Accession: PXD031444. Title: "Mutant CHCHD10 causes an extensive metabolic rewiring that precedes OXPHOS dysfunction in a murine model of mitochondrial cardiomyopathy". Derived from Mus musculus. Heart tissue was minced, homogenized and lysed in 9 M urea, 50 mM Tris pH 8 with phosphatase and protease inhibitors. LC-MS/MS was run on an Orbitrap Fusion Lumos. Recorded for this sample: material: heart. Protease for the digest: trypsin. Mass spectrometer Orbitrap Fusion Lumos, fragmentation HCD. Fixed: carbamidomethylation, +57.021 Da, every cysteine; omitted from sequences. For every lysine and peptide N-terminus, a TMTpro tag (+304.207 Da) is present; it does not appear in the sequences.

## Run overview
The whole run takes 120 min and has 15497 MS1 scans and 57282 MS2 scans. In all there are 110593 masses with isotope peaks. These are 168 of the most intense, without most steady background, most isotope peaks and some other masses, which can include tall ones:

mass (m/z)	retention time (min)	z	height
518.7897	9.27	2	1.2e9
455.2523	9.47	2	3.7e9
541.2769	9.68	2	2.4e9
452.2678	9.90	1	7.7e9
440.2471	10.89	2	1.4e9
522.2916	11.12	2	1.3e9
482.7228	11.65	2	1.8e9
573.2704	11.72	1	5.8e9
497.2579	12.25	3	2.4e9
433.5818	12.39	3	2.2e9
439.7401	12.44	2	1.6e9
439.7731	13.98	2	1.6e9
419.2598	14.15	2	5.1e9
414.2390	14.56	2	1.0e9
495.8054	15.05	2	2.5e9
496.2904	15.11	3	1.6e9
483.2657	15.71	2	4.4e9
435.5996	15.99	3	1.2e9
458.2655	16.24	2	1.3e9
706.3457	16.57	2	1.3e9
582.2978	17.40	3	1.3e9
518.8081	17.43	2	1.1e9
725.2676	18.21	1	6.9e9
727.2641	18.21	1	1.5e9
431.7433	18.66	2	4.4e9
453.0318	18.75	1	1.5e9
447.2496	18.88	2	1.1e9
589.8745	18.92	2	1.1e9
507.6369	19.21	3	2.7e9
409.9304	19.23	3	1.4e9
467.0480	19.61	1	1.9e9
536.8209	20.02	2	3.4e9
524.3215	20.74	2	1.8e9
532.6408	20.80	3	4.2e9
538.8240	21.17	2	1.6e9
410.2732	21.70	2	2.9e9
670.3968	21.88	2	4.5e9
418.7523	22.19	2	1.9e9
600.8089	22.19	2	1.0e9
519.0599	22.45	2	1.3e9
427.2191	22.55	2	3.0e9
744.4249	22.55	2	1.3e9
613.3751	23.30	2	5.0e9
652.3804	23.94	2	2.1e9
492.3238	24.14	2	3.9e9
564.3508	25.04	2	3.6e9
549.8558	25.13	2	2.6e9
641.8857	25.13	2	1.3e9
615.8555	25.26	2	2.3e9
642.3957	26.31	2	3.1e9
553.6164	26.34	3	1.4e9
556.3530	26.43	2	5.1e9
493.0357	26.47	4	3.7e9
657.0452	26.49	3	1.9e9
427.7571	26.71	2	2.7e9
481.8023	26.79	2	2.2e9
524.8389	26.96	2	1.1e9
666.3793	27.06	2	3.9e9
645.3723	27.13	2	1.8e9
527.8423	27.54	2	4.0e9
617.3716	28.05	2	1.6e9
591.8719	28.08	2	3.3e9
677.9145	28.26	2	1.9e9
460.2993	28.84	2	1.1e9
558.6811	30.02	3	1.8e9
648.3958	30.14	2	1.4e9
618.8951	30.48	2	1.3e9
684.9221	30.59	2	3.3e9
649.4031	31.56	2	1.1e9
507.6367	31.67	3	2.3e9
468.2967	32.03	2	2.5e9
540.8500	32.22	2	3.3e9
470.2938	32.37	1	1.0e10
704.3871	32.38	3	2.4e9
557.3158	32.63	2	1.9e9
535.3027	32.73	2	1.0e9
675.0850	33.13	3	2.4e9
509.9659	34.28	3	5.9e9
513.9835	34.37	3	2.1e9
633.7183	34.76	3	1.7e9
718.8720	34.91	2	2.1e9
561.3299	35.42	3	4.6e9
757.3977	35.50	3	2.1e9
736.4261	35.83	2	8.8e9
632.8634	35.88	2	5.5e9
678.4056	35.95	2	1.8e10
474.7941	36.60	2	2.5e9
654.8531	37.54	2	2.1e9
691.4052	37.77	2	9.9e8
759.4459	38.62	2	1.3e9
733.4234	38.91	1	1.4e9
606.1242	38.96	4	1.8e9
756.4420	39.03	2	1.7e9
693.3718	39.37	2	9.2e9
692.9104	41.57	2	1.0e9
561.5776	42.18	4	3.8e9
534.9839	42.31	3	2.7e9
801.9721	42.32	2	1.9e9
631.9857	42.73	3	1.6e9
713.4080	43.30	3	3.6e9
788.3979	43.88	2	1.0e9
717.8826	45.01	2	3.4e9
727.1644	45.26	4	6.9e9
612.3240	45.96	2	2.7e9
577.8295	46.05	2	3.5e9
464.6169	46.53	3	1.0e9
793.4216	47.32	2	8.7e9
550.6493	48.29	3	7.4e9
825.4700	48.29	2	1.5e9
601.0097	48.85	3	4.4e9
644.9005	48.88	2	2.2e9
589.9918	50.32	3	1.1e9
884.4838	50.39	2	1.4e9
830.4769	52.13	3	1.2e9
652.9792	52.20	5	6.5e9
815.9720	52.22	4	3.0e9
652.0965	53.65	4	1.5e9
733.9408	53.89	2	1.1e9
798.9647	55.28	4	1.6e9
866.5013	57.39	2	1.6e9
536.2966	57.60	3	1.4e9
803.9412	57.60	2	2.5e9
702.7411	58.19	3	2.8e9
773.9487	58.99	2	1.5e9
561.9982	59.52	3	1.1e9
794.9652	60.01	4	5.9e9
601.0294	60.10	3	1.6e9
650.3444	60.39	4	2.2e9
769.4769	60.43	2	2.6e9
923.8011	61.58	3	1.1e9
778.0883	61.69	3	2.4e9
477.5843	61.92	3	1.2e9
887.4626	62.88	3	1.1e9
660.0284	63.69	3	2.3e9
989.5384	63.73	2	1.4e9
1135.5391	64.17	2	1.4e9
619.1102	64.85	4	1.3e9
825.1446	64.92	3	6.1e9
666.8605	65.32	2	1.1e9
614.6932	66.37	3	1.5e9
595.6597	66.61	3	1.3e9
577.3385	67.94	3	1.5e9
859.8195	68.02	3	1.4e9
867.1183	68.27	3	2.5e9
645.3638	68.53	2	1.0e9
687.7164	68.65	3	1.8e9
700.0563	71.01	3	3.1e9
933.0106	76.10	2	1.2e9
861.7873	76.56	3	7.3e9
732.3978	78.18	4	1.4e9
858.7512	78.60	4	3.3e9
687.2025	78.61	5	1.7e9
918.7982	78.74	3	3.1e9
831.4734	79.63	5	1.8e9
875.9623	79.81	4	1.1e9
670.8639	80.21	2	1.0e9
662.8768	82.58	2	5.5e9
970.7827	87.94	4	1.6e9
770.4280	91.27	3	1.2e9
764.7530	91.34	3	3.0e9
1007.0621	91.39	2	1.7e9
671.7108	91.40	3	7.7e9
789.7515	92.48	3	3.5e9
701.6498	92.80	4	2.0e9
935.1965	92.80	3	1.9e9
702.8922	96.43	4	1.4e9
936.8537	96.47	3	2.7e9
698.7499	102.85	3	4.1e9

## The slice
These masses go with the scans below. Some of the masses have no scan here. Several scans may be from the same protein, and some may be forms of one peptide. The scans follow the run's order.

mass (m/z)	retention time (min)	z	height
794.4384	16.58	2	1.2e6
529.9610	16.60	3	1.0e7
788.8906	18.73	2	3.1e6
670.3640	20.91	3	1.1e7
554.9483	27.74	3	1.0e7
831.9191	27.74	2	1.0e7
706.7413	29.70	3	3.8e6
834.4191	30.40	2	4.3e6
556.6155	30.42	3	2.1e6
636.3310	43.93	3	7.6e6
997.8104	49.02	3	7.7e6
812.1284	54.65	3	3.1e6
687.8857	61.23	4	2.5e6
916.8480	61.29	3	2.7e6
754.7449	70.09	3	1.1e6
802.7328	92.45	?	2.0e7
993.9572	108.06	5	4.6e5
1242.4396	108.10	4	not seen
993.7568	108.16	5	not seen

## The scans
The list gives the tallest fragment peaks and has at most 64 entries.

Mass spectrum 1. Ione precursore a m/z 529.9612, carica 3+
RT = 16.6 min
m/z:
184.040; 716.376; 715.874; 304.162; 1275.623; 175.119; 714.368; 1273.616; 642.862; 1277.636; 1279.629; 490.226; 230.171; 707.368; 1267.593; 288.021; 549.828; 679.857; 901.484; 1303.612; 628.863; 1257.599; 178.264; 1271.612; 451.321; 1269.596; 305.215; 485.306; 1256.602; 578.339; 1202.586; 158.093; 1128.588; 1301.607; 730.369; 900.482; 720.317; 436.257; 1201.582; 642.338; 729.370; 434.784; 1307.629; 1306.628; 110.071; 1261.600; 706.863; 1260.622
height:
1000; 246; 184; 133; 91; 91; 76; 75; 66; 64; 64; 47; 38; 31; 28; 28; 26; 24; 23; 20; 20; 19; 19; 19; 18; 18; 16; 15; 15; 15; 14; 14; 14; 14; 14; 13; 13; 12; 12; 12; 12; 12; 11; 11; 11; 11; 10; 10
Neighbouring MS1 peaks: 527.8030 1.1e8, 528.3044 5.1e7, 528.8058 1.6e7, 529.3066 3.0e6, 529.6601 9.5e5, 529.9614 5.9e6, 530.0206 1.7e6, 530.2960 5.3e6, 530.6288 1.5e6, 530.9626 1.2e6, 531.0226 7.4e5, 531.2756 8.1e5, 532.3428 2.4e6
Possible identities: {"MKTEGEER": "99%"}
Source protein: Inter-alpha-trypsin inhibitor heavy chain H1 (Itih1, Q61702)
Marked peaks: 175.119 [y1 +R], 304.162 [y2 +E], 490.226 [y4 +GE], 720.317 [y6 +TE], 436.257 [b1 +M], 434.784 [b2^2+ +K], 485.306 [b3^2+ +T], 549.828 [b4^2+ +E], 578.339 [b5^2+ +G], 642.862 [b6^2+ +E], 158.093 [y1-NH3], 305.215 [cleaved tag]

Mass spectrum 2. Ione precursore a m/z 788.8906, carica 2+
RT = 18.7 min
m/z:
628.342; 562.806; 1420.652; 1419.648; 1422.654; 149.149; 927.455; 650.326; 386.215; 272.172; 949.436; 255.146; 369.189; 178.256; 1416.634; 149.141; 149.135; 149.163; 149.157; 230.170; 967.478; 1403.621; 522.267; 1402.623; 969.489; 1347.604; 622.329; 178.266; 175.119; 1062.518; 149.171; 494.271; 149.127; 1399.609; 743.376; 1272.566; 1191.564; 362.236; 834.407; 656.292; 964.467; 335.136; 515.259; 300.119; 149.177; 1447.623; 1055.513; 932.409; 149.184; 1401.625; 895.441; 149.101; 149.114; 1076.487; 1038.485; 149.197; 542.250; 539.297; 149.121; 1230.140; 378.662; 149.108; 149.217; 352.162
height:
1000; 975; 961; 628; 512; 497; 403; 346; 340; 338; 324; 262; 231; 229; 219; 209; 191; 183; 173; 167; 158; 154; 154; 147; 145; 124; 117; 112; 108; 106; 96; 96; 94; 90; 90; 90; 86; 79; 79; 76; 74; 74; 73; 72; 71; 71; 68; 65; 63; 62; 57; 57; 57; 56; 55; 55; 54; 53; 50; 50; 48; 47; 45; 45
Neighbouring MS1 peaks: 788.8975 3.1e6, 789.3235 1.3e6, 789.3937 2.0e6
Possible identities: {"GCQPSDIENPR": "99%"}
Source protein: Integrin beta-1 (Itgb1, P09055)
Marked peaks: 175.119 [y1 +R], 272.172 [y2 +P], 386.215 [y3 +N], 515.259 [y4 +E], 628.342 [y5 +I], 743.376 [y6 +D], 927.455 [y8 +PS], 1055.513 [y9 +Q], 362.236 [b1 +G], 522.267 [b2 +C], 650.326 [b3 +Q], 834.407 [b5 +PS], 949.436 [b6 +D], 1062.518 [b7 +I], 1191.564 [b8 +E], 255.146 [y2-NH3], 369.189 [y3-NH3], 1038.485 [y9-NH3], 932.409 [b6-NH3], 494.271 [a2], 622.329 [a3], 300.119 [int PSD], 542.250 [int PSDIE], 656.292 [int PSDIEN]

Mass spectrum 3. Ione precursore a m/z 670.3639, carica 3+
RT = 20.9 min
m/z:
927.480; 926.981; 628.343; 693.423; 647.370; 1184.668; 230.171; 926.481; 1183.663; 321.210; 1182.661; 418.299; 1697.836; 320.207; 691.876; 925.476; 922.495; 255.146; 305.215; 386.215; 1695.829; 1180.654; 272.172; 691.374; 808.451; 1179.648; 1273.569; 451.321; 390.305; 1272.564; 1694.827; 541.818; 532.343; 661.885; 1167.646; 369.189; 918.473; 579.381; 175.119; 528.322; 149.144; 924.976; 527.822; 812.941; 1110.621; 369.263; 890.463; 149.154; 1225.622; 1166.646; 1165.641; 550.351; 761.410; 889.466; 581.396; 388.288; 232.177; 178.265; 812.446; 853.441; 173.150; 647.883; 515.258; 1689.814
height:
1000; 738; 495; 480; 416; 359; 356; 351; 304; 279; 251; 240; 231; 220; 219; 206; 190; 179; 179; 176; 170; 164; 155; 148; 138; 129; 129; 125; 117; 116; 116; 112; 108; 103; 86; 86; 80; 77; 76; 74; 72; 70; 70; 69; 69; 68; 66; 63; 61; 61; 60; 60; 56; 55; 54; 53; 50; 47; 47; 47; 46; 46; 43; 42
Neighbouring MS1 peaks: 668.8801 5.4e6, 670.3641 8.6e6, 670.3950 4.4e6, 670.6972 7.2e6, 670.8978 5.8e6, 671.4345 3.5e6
Compared with scan 2, the neutral mass is about 432.30 Da heavier. The peaks in common include that scan's y1, y2, y3, y4 and y5.
Possible identities: {"KGCQPSDIENPR": "99%"}
Source protein: Integrin beta-1 (Itgb1, P09055)
Marked peaks: 175.119 [y1 +R], 272.172 [y2 +P], 386.215 [y3 +N], 515.258 [y4 +E], 628.343 [y5 +I], 1272.564 [y11], 369.263 [b1^2+ +K], 541.818 [b4^2+ +GCQ], 691.374 [b7^2+ +PSD], 255.146 [y2-NH3], 369.189 [y3-NH3], 305.215 [cleaved tag], 691.876 [b7^2+ iso1], 1273.569 [y11 iso1]

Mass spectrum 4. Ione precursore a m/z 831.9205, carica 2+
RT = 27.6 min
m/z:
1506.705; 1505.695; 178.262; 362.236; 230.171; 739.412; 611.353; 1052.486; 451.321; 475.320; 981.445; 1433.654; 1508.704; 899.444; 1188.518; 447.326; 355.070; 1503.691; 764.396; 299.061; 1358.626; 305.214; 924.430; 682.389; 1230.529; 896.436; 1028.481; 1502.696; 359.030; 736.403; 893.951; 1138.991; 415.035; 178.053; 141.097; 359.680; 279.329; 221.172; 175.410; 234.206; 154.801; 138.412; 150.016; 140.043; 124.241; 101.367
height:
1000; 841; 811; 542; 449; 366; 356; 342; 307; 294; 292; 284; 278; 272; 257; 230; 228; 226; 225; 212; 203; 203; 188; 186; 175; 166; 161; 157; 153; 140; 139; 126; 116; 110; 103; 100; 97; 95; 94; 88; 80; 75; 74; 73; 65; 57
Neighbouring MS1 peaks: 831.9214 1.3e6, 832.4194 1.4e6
Possible identities: {"GICECGACK": "99%"}
Source protein: Integrin beta-1 (Itgb1, P09055)
Marked peaks: 451.321 [y1 +K], 611.353 [y2 +C], 682.389 [y3 +A], 739.412 [y4 +G], 899.444 [y5 +C], 1028.481 [y6 +E], 1188.518 [y7 +C], 362.236 [b1 +G], 475.320 [b2 +I], 764.396 [b4 +CE], 924.430 [b5 +C], 981.445 [b6 +G], 1052.486 [b7 +A], 447.326 [a2], 736.403 [a4], 896.436 [a5], 305.214 [cleaved tag]

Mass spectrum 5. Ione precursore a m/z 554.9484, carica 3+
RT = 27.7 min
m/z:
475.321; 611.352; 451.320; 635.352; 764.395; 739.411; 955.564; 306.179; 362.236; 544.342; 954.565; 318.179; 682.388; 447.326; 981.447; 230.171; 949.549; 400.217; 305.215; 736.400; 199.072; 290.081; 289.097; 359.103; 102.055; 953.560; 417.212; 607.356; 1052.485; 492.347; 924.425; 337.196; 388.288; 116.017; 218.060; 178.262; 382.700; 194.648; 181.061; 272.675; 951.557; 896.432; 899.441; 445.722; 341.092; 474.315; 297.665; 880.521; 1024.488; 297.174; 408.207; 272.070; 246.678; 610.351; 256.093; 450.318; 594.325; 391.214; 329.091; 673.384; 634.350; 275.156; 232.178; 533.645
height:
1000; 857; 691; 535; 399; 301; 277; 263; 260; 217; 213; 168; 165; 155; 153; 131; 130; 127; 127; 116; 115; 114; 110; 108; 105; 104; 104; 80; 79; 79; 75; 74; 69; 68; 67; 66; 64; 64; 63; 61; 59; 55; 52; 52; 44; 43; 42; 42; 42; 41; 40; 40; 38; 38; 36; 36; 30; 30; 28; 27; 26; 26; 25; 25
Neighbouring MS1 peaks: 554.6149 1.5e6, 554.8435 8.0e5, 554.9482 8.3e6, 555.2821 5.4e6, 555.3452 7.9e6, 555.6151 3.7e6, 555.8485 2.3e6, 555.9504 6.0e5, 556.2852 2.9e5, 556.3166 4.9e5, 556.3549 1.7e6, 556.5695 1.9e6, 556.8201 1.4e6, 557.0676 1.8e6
Same neutral mass as scan 4, in a different charge state and at about the same time. Recurring here: that scan's b5, b6, b7, y1, y2, y3, y4 and y5.
Possible identities: {"GICECGACK": "99%"}
Source protein: Integrin beta-1 (Itgb1, P09055)
Marked peaks: 451.320 [y1 +K], 611.352 [y2 +C], 306.179 [y2^2+], 682.388 [y3 +A], 739.411 [y4 +G], 899.441 [y5 +C], 362.236 [b1 +G], 475.321 [b2 +I], 635.352 [b3 +C], 764.395 [b4 +E], 924.425 [b5 +C], 981.447 [b6 +G], 1052.485 [b7 +A], 594.325 [y2-NH3], 297.665 [y2-NH3^2+], 447.326 [a2], 607.356 [a3], 736.400 [a4], 896.432 [a5], 1024.488 [a7], 218.060 [int CG], 272.070 [int CE-H2O], 289.097 [int CGA], 290.081 [int CE], 102.055 [imm E], 305.215 [cleaved tag]

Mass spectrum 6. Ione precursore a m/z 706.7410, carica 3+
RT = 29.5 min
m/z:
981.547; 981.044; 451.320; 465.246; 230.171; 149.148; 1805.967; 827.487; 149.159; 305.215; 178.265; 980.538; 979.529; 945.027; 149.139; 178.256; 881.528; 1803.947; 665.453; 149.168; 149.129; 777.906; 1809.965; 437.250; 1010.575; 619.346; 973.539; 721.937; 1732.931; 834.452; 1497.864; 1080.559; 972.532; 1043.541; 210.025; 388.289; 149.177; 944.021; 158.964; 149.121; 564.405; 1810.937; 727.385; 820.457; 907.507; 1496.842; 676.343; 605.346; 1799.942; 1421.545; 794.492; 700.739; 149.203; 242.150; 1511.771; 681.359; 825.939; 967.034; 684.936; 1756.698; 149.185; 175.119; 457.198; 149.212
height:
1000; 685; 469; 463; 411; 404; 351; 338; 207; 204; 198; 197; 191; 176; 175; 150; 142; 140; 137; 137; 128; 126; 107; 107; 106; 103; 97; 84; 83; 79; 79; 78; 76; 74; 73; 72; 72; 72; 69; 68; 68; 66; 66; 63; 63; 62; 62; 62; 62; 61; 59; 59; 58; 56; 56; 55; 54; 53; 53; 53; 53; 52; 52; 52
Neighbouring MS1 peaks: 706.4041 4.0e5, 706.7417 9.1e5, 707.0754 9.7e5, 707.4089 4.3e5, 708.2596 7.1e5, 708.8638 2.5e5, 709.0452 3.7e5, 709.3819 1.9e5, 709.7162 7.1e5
Possible identities: {"CPNKESETIK": "99%"}
Source protein: Integrin beta-1 (Itgb1, P09055)
Marked peaks: 451.320 [y1 +K], 564.405 [y2 +I], 665.453 [y3 +T], 794.492 [y4 +E], 881.528 [y5 +S], 1010.575 [y6 +E], 721.937 [y7^2+ +K], 827.487 [y9^2+ +PN], 465.246 [b1 +C], 676.343 [b3 +PN], 619.346 [b5^2+ +KE], 727.385 [b7^2+ +SE], 777.906 [b8^2+ +T], 834.452 [b9^2+ +I], 825.939 [b9-NH3^2+], 437.250 [a1], 700.739 [prec-H2O^3+], 305.215 [cleaved tag]

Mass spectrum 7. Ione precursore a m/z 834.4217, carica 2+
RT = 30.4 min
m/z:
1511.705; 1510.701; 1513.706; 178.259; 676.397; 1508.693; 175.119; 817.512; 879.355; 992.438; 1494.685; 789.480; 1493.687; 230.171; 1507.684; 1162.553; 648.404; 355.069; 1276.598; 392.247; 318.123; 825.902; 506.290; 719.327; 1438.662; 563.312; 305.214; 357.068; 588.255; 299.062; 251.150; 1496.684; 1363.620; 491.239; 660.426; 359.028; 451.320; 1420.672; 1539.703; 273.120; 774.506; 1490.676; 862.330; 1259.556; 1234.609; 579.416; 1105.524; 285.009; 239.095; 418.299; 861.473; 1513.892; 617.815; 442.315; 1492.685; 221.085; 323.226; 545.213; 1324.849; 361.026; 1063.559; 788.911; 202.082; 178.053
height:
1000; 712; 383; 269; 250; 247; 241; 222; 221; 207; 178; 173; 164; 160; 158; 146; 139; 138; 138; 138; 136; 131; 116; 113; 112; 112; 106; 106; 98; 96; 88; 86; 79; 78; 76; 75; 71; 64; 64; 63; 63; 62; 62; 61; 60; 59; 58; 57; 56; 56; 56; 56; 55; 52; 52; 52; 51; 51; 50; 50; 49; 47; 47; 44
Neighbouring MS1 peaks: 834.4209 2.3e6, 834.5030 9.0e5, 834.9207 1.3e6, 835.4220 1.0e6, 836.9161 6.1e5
Possible identities: {"SNGLICGGNGVCR": "99%"}
Source protein: Integrin beta-1 (Itgb1, P09055)
Marked peaks: 175.119 [y1 +R], 491.239 [y4 +GVC], 719.327 [y7 +GGN], 879.355 [y8 +C], 992.438 [y9 +I], 1105.524 [y10 +L], 1162.553 [y11 +G], 1276.598 [y12 +N], 392.247 [b1 +S], 506.290 [b2 +N], 563.312 [b3 +G], 676.397 [b4 +L], 789.480 [b5 +I], 1063.559 [b8 +CGG], 1234.609 [b10 +NG], 318.123 [y2-NH3], 588.255 [y5-NH3], 862.330 [y8-NH3], 1259.556 [y12-NH3], 648.404 [a4], 825.902 [prec-NH3^2+], 305.214 [cleaved tag]

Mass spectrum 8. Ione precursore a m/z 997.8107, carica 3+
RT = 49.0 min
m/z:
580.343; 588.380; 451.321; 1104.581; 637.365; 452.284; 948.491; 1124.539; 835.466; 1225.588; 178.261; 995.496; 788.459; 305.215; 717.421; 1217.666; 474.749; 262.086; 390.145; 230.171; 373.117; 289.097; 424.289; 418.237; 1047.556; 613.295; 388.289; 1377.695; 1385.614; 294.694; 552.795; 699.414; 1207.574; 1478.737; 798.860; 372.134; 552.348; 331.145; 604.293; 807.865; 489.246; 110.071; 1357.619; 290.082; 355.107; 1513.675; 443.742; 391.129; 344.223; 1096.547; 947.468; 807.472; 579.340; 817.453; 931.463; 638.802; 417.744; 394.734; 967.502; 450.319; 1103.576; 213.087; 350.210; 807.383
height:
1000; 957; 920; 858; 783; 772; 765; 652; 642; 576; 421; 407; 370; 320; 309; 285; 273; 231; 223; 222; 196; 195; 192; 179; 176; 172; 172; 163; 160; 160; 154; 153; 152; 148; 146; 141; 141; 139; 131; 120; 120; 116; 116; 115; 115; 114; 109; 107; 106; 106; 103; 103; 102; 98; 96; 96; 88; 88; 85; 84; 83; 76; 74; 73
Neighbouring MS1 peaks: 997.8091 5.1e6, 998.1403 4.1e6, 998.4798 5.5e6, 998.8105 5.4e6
Possible identities: {"FQGPTCETCQTCLGVCAEHK": "99%"}
Source protein: Integrin beta-1 (Itgb1, P09055)
Marked peaks: 451.321 [y1 +K], 588.380 [y2 +H], 294.694 [y2^2+], 717.421 [y3 +E], 788.459 [y4 +A], 394.734 [y4^2+], 948.491 [y5 +C], 474.749 [y5^2+], 1047.556 [y6 +V], 1104.581 [y7 +G], 552.795 [y7^2+], 1217.666 [y8 +L], 1377.695 [y9 +C], 1478.737 [y10 +T], 452.284 [b1 +F], 580.343 [b2 +Q], 637.365 [b3 +G], 835.466 [b5 +PT], 995.496 [b6 +C], 1124.539 [b7 +E], 1225.588 [b8 +T], 1385.614 [b9 +C], 1513.675 [b10 +Q], 699.414 [y3-H2O], 350.210 [y3-H2O^2+], 931.463 [y5-NH3], 817.453 [b5-H2O], 1207.574 [b8-H2O], 424.289 [a1], 552.348 [a2], 807.472 [a5], 967.502 [a6], 1096.547 [a7], 1357.619 [a9], 262.086 [int TC], 289.097 [int CQ], 290.082 [int CE], 331.145 [int CLG], 372.134 [int TCQ-H2O], 373.117 [int TCE-H2O], 390.145 [int TCQ], 391.129 [int TCE], 110.071 [imm H], 305.215 [cleaved tag]

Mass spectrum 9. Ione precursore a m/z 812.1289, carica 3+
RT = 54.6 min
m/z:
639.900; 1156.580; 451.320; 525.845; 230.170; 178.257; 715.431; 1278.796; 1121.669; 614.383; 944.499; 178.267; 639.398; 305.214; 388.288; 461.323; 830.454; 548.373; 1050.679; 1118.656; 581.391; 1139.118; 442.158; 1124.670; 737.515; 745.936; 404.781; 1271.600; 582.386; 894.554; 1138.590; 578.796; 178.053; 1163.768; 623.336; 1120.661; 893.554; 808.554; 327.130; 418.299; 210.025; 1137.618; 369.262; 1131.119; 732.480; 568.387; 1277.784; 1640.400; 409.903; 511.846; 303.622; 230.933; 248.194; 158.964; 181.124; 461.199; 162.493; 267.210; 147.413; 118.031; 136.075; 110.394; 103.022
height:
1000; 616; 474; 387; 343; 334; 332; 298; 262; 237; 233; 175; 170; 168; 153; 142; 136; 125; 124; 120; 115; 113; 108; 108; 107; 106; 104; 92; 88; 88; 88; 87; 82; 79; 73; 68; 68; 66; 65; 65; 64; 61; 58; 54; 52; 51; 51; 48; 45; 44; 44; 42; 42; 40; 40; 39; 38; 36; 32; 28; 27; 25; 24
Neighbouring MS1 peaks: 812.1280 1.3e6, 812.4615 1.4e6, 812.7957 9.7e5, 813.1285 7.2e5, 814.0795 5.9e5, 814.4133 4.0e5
Possible identities: {"KALELDPDNDTYK": "99%"}
Source protein: Small glutamine-rich tetratricopeptide repeat-containing protein alpha (Sgta, Q8BJU0)
Marked peaks: 451.320 [y1 +K], 614.383 [y2 +Y], 715.431 [y3 +T], 830.454 [y4 +D], 944.499 [y5 +N], 1156.580 [y7 +PD], 578.796 [y7^2+], 1271.600 [y8 +D], 737.515 [b1 +K], 369.262 [b1^2+], 808.554 [b2 +A], 404.781 [b2^2+], 461.323 [b3^2+ +L], 1050.679 [b4 +E], 525.845 [b4^2+], 1163.768 [b5 +L], 582.386 [b5^2+], 1278.796 [b6 +D], 639.900 [b6^2+], 745.936 [b8^2+ +PD], 327.130 [int PDN], 442.158 [int DPDN], 136.075 [imm Y], 305.214 [cleaved tag]

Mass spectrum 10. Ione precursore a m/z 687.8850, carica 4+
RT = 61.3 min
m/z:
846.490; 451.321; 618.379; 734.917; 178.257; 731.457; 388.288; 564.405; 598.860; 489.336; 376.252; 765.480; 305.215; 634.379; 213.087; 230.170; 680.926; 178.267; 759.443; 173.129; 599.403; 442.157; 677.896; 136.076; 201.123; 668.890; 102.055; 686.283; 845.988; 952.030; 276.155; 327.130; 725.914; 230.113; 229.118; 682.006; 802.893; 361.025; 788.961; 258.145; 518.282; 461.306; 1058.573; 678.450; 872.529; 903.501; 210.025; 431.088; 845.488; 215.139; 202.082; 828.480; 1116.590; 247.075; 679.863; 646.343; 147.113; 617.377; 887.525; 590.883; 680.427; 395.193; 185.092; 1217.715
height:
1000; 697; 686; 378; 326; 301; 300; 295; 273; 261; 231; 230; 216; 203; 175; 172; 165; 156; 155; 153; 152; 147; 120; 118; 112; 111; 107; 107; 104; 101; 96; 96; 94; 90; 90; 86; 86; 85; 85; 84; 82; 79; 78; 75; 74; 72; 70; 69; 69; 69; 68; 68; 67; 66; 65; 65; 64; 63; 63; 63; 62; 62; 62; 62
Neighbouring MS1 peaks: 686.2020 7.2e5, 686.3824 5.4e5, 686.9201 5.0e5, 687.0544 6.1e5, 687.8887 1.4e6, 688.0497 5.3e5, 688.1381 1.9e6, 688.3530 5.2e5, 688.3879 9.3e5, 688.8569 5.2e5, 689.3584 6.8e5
Possible identities: {"ALELDPDNDTYKSNLK": "99%"}
Source protein: Small glutamine-rich tetratricopeptide repeat-containing protein alpha (Sgta, Q8BJU0)
Marked peaks: 451.321 [y1 +K], 564.405 [y2 +L], 678.450 [y3 +N], 765.480 [y4 +S], 680.926 [y6^2+ +YK], 788.961 [y8^2+ +DT], 845.988 [y9^2+ +N], 903.501 [y10^2+ +D], 952.030 [y11^2+ +P], 376.252 [b1 +A], 489.336 [b2 +L], 618.379 [b3 +E], 731.457 [b4 +L], 846.490 [b5 +D], 1058.573 [b7 +PD], 590.883 [y5-NH3^2+], 828.480 [b5-H2O], 185.092 [int DP-CO], 201.123 [int LD-CO], 202.082 [int SN], 213.087 [int DP], 229.118 [int LD], 327.130 [int PDN], 442.157 [int DPDN], 102.055 [imm E], 136.076 [imm Y], 305.215 [cleaved tag]

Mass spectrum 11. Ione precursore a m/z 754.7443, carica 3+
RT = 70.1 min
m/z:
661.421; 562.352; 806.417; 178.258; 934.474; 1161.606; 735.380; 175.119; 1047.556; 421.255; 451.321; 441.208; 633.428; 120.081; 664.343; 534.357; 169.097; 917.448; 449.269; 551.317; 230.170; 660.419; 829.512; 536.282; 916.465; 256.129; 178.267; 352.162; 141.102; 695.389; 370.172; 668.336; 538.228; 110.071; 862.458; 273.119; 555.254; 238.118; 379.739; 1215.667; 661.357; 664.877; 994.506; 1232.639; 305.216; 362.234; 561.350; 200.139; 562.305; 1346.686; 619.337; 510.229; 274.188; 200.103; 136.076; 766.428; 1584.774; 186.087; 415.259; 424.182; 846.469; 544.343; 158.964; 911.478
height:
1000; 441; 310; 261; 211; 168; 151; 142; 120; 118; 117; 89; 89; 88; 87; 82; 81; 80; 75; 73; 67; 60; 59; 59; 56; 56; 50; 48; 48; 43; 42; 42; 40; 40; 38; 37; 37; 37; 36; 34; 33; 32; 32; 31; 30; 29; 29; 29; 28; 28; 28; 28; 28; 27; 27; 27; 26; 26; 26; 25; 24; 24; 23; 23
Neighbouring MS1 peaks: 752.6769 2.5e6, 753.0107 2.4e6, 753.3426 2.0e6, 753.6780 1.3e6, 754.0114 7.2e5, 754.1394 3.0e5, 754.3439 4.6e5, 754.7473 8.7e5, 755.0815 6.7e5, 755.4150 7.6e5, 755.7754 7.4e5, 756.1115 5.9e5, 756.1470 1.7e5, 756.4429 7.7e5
Possible identities: {"GSLVPASNANLQAAQDFVR": "99%"}
Source protein: Inter-alpha-trypsin inhibitor heavy chain H1 (Itih1, Q61702)
Marked peaks: 175.119 [y1 +R], 274.188 [y2 +V], 421.255 [y3 +F], 536.282 [y4 +D], 664.343 [y5 +Q], 735.380 [y6 +A], 806.417 [y7 +A], 934.474 [y8 +Q], 1047.556 [y9 +L], 1161.606 [y10 +N], 1232.639 [y11 +A], 1346.686 [y12 +N], 362.234 [b1 +G], 449.269 [b2 +S], 562.352 [b3 +L], 661.421 [b4 +V], 829.512 [b6 +PA], 1215.667 [b10], 916.465 [y8-H2O], 917.448 [y8-NH3], 1584.774 [y15-NH3], 544.343 [b3-H2O], 534.357 [a3], 633.428 [a4], 141.102 [int PA-CO], 169.097 [int PA], 186.087 [int NA], 200.103 [int QA], 238.118 [int PAS-H2O], 256.129 [int PAS], 273.119 [int ASN], 370.172 [int PASN], 441.208 [int PASNA], 555.254 [int PASNAN], 120.081 [imm F], 305.216 [cleaved tag]

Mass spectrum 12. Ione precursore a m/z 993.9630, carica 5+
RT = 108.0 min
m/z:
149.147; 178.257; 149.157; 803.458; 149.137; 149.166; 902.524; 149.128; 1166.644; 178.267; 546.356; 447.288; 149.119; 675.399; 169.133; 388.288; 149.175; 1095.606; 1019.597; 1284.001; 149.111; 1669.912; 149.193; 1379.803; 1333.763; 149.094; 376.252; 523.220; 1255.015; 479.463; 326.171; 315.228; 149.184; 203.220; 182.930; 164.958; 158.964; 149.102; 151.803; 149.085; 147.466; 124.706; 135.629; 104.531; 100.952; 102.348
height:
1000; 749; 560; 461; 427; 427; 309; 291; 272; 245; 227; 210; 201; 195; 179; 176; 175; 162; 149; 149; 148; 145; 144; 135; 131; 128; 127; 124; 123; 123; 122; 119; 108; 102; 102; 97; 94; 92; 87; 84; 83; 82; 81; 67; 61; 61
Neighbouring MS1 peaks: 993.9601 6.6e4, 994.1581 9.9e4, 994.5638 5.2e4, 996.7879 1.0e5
Possible identities: {"AAVEQVPVEPYKIPLSQAEVIQEGSDVTLVAWGTQVHVIR selected as M+1": "55%"}
Source protein: 2-oxoisovalerate dehydrogenase subunit beta, mitochondrial (Bckdhb, Q6P3A8), if the peptide is right
Marked peaks: 1095.606 [y9], 1166.644 [y10 +A], 376.252 [b1 +A], 447.288 [b2 +A], 546.356 [b3 +V], 675.399 [b4 +E], 803.458 [b5 +Q], 902.524 [b6 +V], 326.171 [int PVE]

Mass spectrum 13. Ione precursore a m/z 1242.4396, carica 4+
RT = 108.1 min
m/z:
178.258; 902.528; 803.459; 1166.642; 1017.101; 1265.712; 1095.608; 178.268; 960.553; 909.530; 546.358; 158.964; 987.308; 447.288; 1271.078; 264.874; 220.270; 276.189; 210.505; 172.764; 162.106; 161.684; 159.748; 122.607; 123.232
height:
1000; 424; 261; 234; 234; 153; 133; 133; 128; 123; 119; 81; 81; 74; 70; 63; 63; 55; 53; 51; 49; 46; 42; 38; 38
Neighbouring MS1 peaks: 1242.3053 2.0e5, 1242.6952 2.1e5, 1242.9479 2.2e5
Possible identities: {"AAVEQVPVEPYKIPLSQAEVIQEGSDVTLVAWGTQVHVIR selected as M+2": "40%", "AAVEQVPVEPYKIPLSQ(deam)AEVIQEGSDVTLVAWGTQVHVIR selected as M+1": "25%", "AAVEQVPVEPYKIPLSQAEVIQ(deam)EGSDVTLVAWGTQVHVIR selected as M+1": "25%"}
A deamidated peptide is hard to tell from a heavier isotope of the unmodified one.
Source protein: 2-oxoisovalerate dehydrogenase subunit beta, mitochondrial (Bckdhb, Q6P3A8)
Marked peaks under the best match: 909.530 [y8], 1095.608 [y9 +W], 1166.642 [y10 +A], 1265.712 [y11 +V], 447.288 [b2 +AA], 546.358 [b3 +V], 803.459 [b5 +EQ], 902.528 [b6 +V], 960.553 [b12^2+], 1017.101 [b13^2+ +I]

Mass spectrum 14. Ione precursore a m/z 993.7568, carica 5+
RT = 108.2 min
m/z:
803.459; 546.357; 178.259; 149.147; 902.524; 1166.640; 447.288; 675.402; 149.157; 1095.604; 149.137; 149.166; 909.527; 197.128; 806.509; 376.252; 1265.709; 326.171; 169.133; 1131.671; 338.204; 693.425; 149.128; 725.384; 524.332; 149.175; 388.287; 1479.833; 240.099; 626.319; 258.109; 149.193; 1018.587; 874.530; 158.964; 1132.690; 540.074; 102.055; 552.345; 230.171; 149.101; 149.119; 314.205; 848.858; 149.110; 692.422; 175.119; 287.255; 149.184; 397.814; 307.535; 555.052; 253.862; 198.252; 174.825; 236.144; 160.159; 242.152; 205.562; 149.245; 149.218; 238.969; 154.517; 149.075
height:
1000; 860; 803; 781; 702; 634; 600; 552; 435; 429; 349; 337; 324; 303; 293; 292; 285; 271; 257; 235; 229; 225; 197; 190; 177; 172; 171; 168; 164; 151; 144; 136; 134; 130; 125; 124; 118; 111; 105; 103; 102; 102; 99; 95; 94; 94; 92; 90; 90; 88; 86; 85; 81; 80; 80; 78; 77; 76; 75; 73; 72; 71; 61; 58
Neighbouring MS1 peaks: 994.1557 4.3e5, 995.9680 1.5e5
Possible identities: {"AAVEQVPVEPYKIPLSQAEVIQEGSDVTLVAWGTQVHVIR": "90%"}
Source protein: 2-oxoisovalerate dehydrogenase subunit beta, mitochondrial (Bckdhb, Q6P3A8)
Marked peaks: 175.119 [y1 +R], 524.332 [y4 +HVI], 909.527 [y8], 1095.604 [y9 +W], 1166.640 [y10 +A], 1265.709 [y11 +V], 1479.833 [y13 +TL], 376.252 [b1 +A], 447.288 [b2 +A], 546.357 [b3 +V], 675.402 [b4 +E], 803.459 [b5 +Q], 902.524 [b6 +V], 874.530 [a6], 169.133 [int VP-CO], 197.128 [int VP], 240.099 [int EQ-H2O], 242.152 [int IQ], 258.109 [int EQ], 314.205 [int VTL], 326.171 [int PVE], 693.425 [int PYK], 806.509 [int PYKI], 1018.587 [int PVEPYK], 102.055 [imm E]

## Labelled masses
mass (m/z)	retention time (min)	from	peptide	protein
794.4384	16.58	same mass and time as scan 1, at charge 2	MKTEGEER	Itih1
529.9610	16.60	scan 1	MKTEGEER	Itih1
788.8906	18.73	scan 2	GCQPSDIENPR	Itgb1
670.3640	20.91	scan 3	KGCQPSDIENPR	Itgb1
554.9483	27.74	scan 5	GICECGACK	Itgb1
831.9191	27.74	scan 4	GICECGACK	Itgb1
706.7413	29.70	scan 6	CPNKESETIK	Itgb1
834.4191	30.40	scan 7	SNGLICGGNGVCR	Itgb1
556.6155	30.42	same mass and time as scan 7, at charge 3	SNGLICGGNGVCR	Itgb1
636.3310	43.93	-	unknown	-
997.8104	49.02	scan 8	FQGPTCETCQTCLGVCAEHK	Itgb1
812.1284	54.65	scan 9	KALELDPDNDTYK	Sgta
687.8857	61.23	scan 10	ALELDPDNDTYKSNLK	Sgta
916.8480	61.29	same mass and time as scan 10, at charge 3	ALELDPDNDTYKSNLK	Sgta
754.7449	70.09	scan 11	GSLVPASNANLQAAQDFVR	Itih1
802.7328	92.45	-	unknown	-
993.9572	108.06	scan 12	AAVEQVPVEPYKIPLSQAEVIQEGSDVTLVAWGTQVHVIR selected as M+1 (uncertain)	Bckdhb, if the peptide is right
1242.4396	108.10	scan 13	AAVEQVPVEPYKIPLSQAEVIQEGSDVTLVAWGTQVHVIR selected as M+2 (uncertain)	Bckdhb
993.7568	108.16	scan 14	AAVEQVPVEPYKIPLSQAEVIQEGSDVTLVAWGTQVHVIR	Bckdhb

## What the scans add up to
- Scans 1 and 11: 2 peptides of Inter-alpha-trypsin inhibitor heavy chain H1 (Itih1, Q61702). These scans cover residues 339-357 and 576-583 of its 907 residues.
- Scans 2, 3, 4, 5, 6, 7 and 8: 6 peptides of Integrin beta-1 (Itgb1, P09055). These scans cover residues 73-84, 435-444, 563-575, 611-619 and 625-644 of its 798 residues.
- Scans 9 and 10: 2 peptides of Small glutamine-rich tetratricopeptide repeat-containing protein alpha (Sgta, Q8BJU0). These scans cover residues 185-201 of its 315 residues.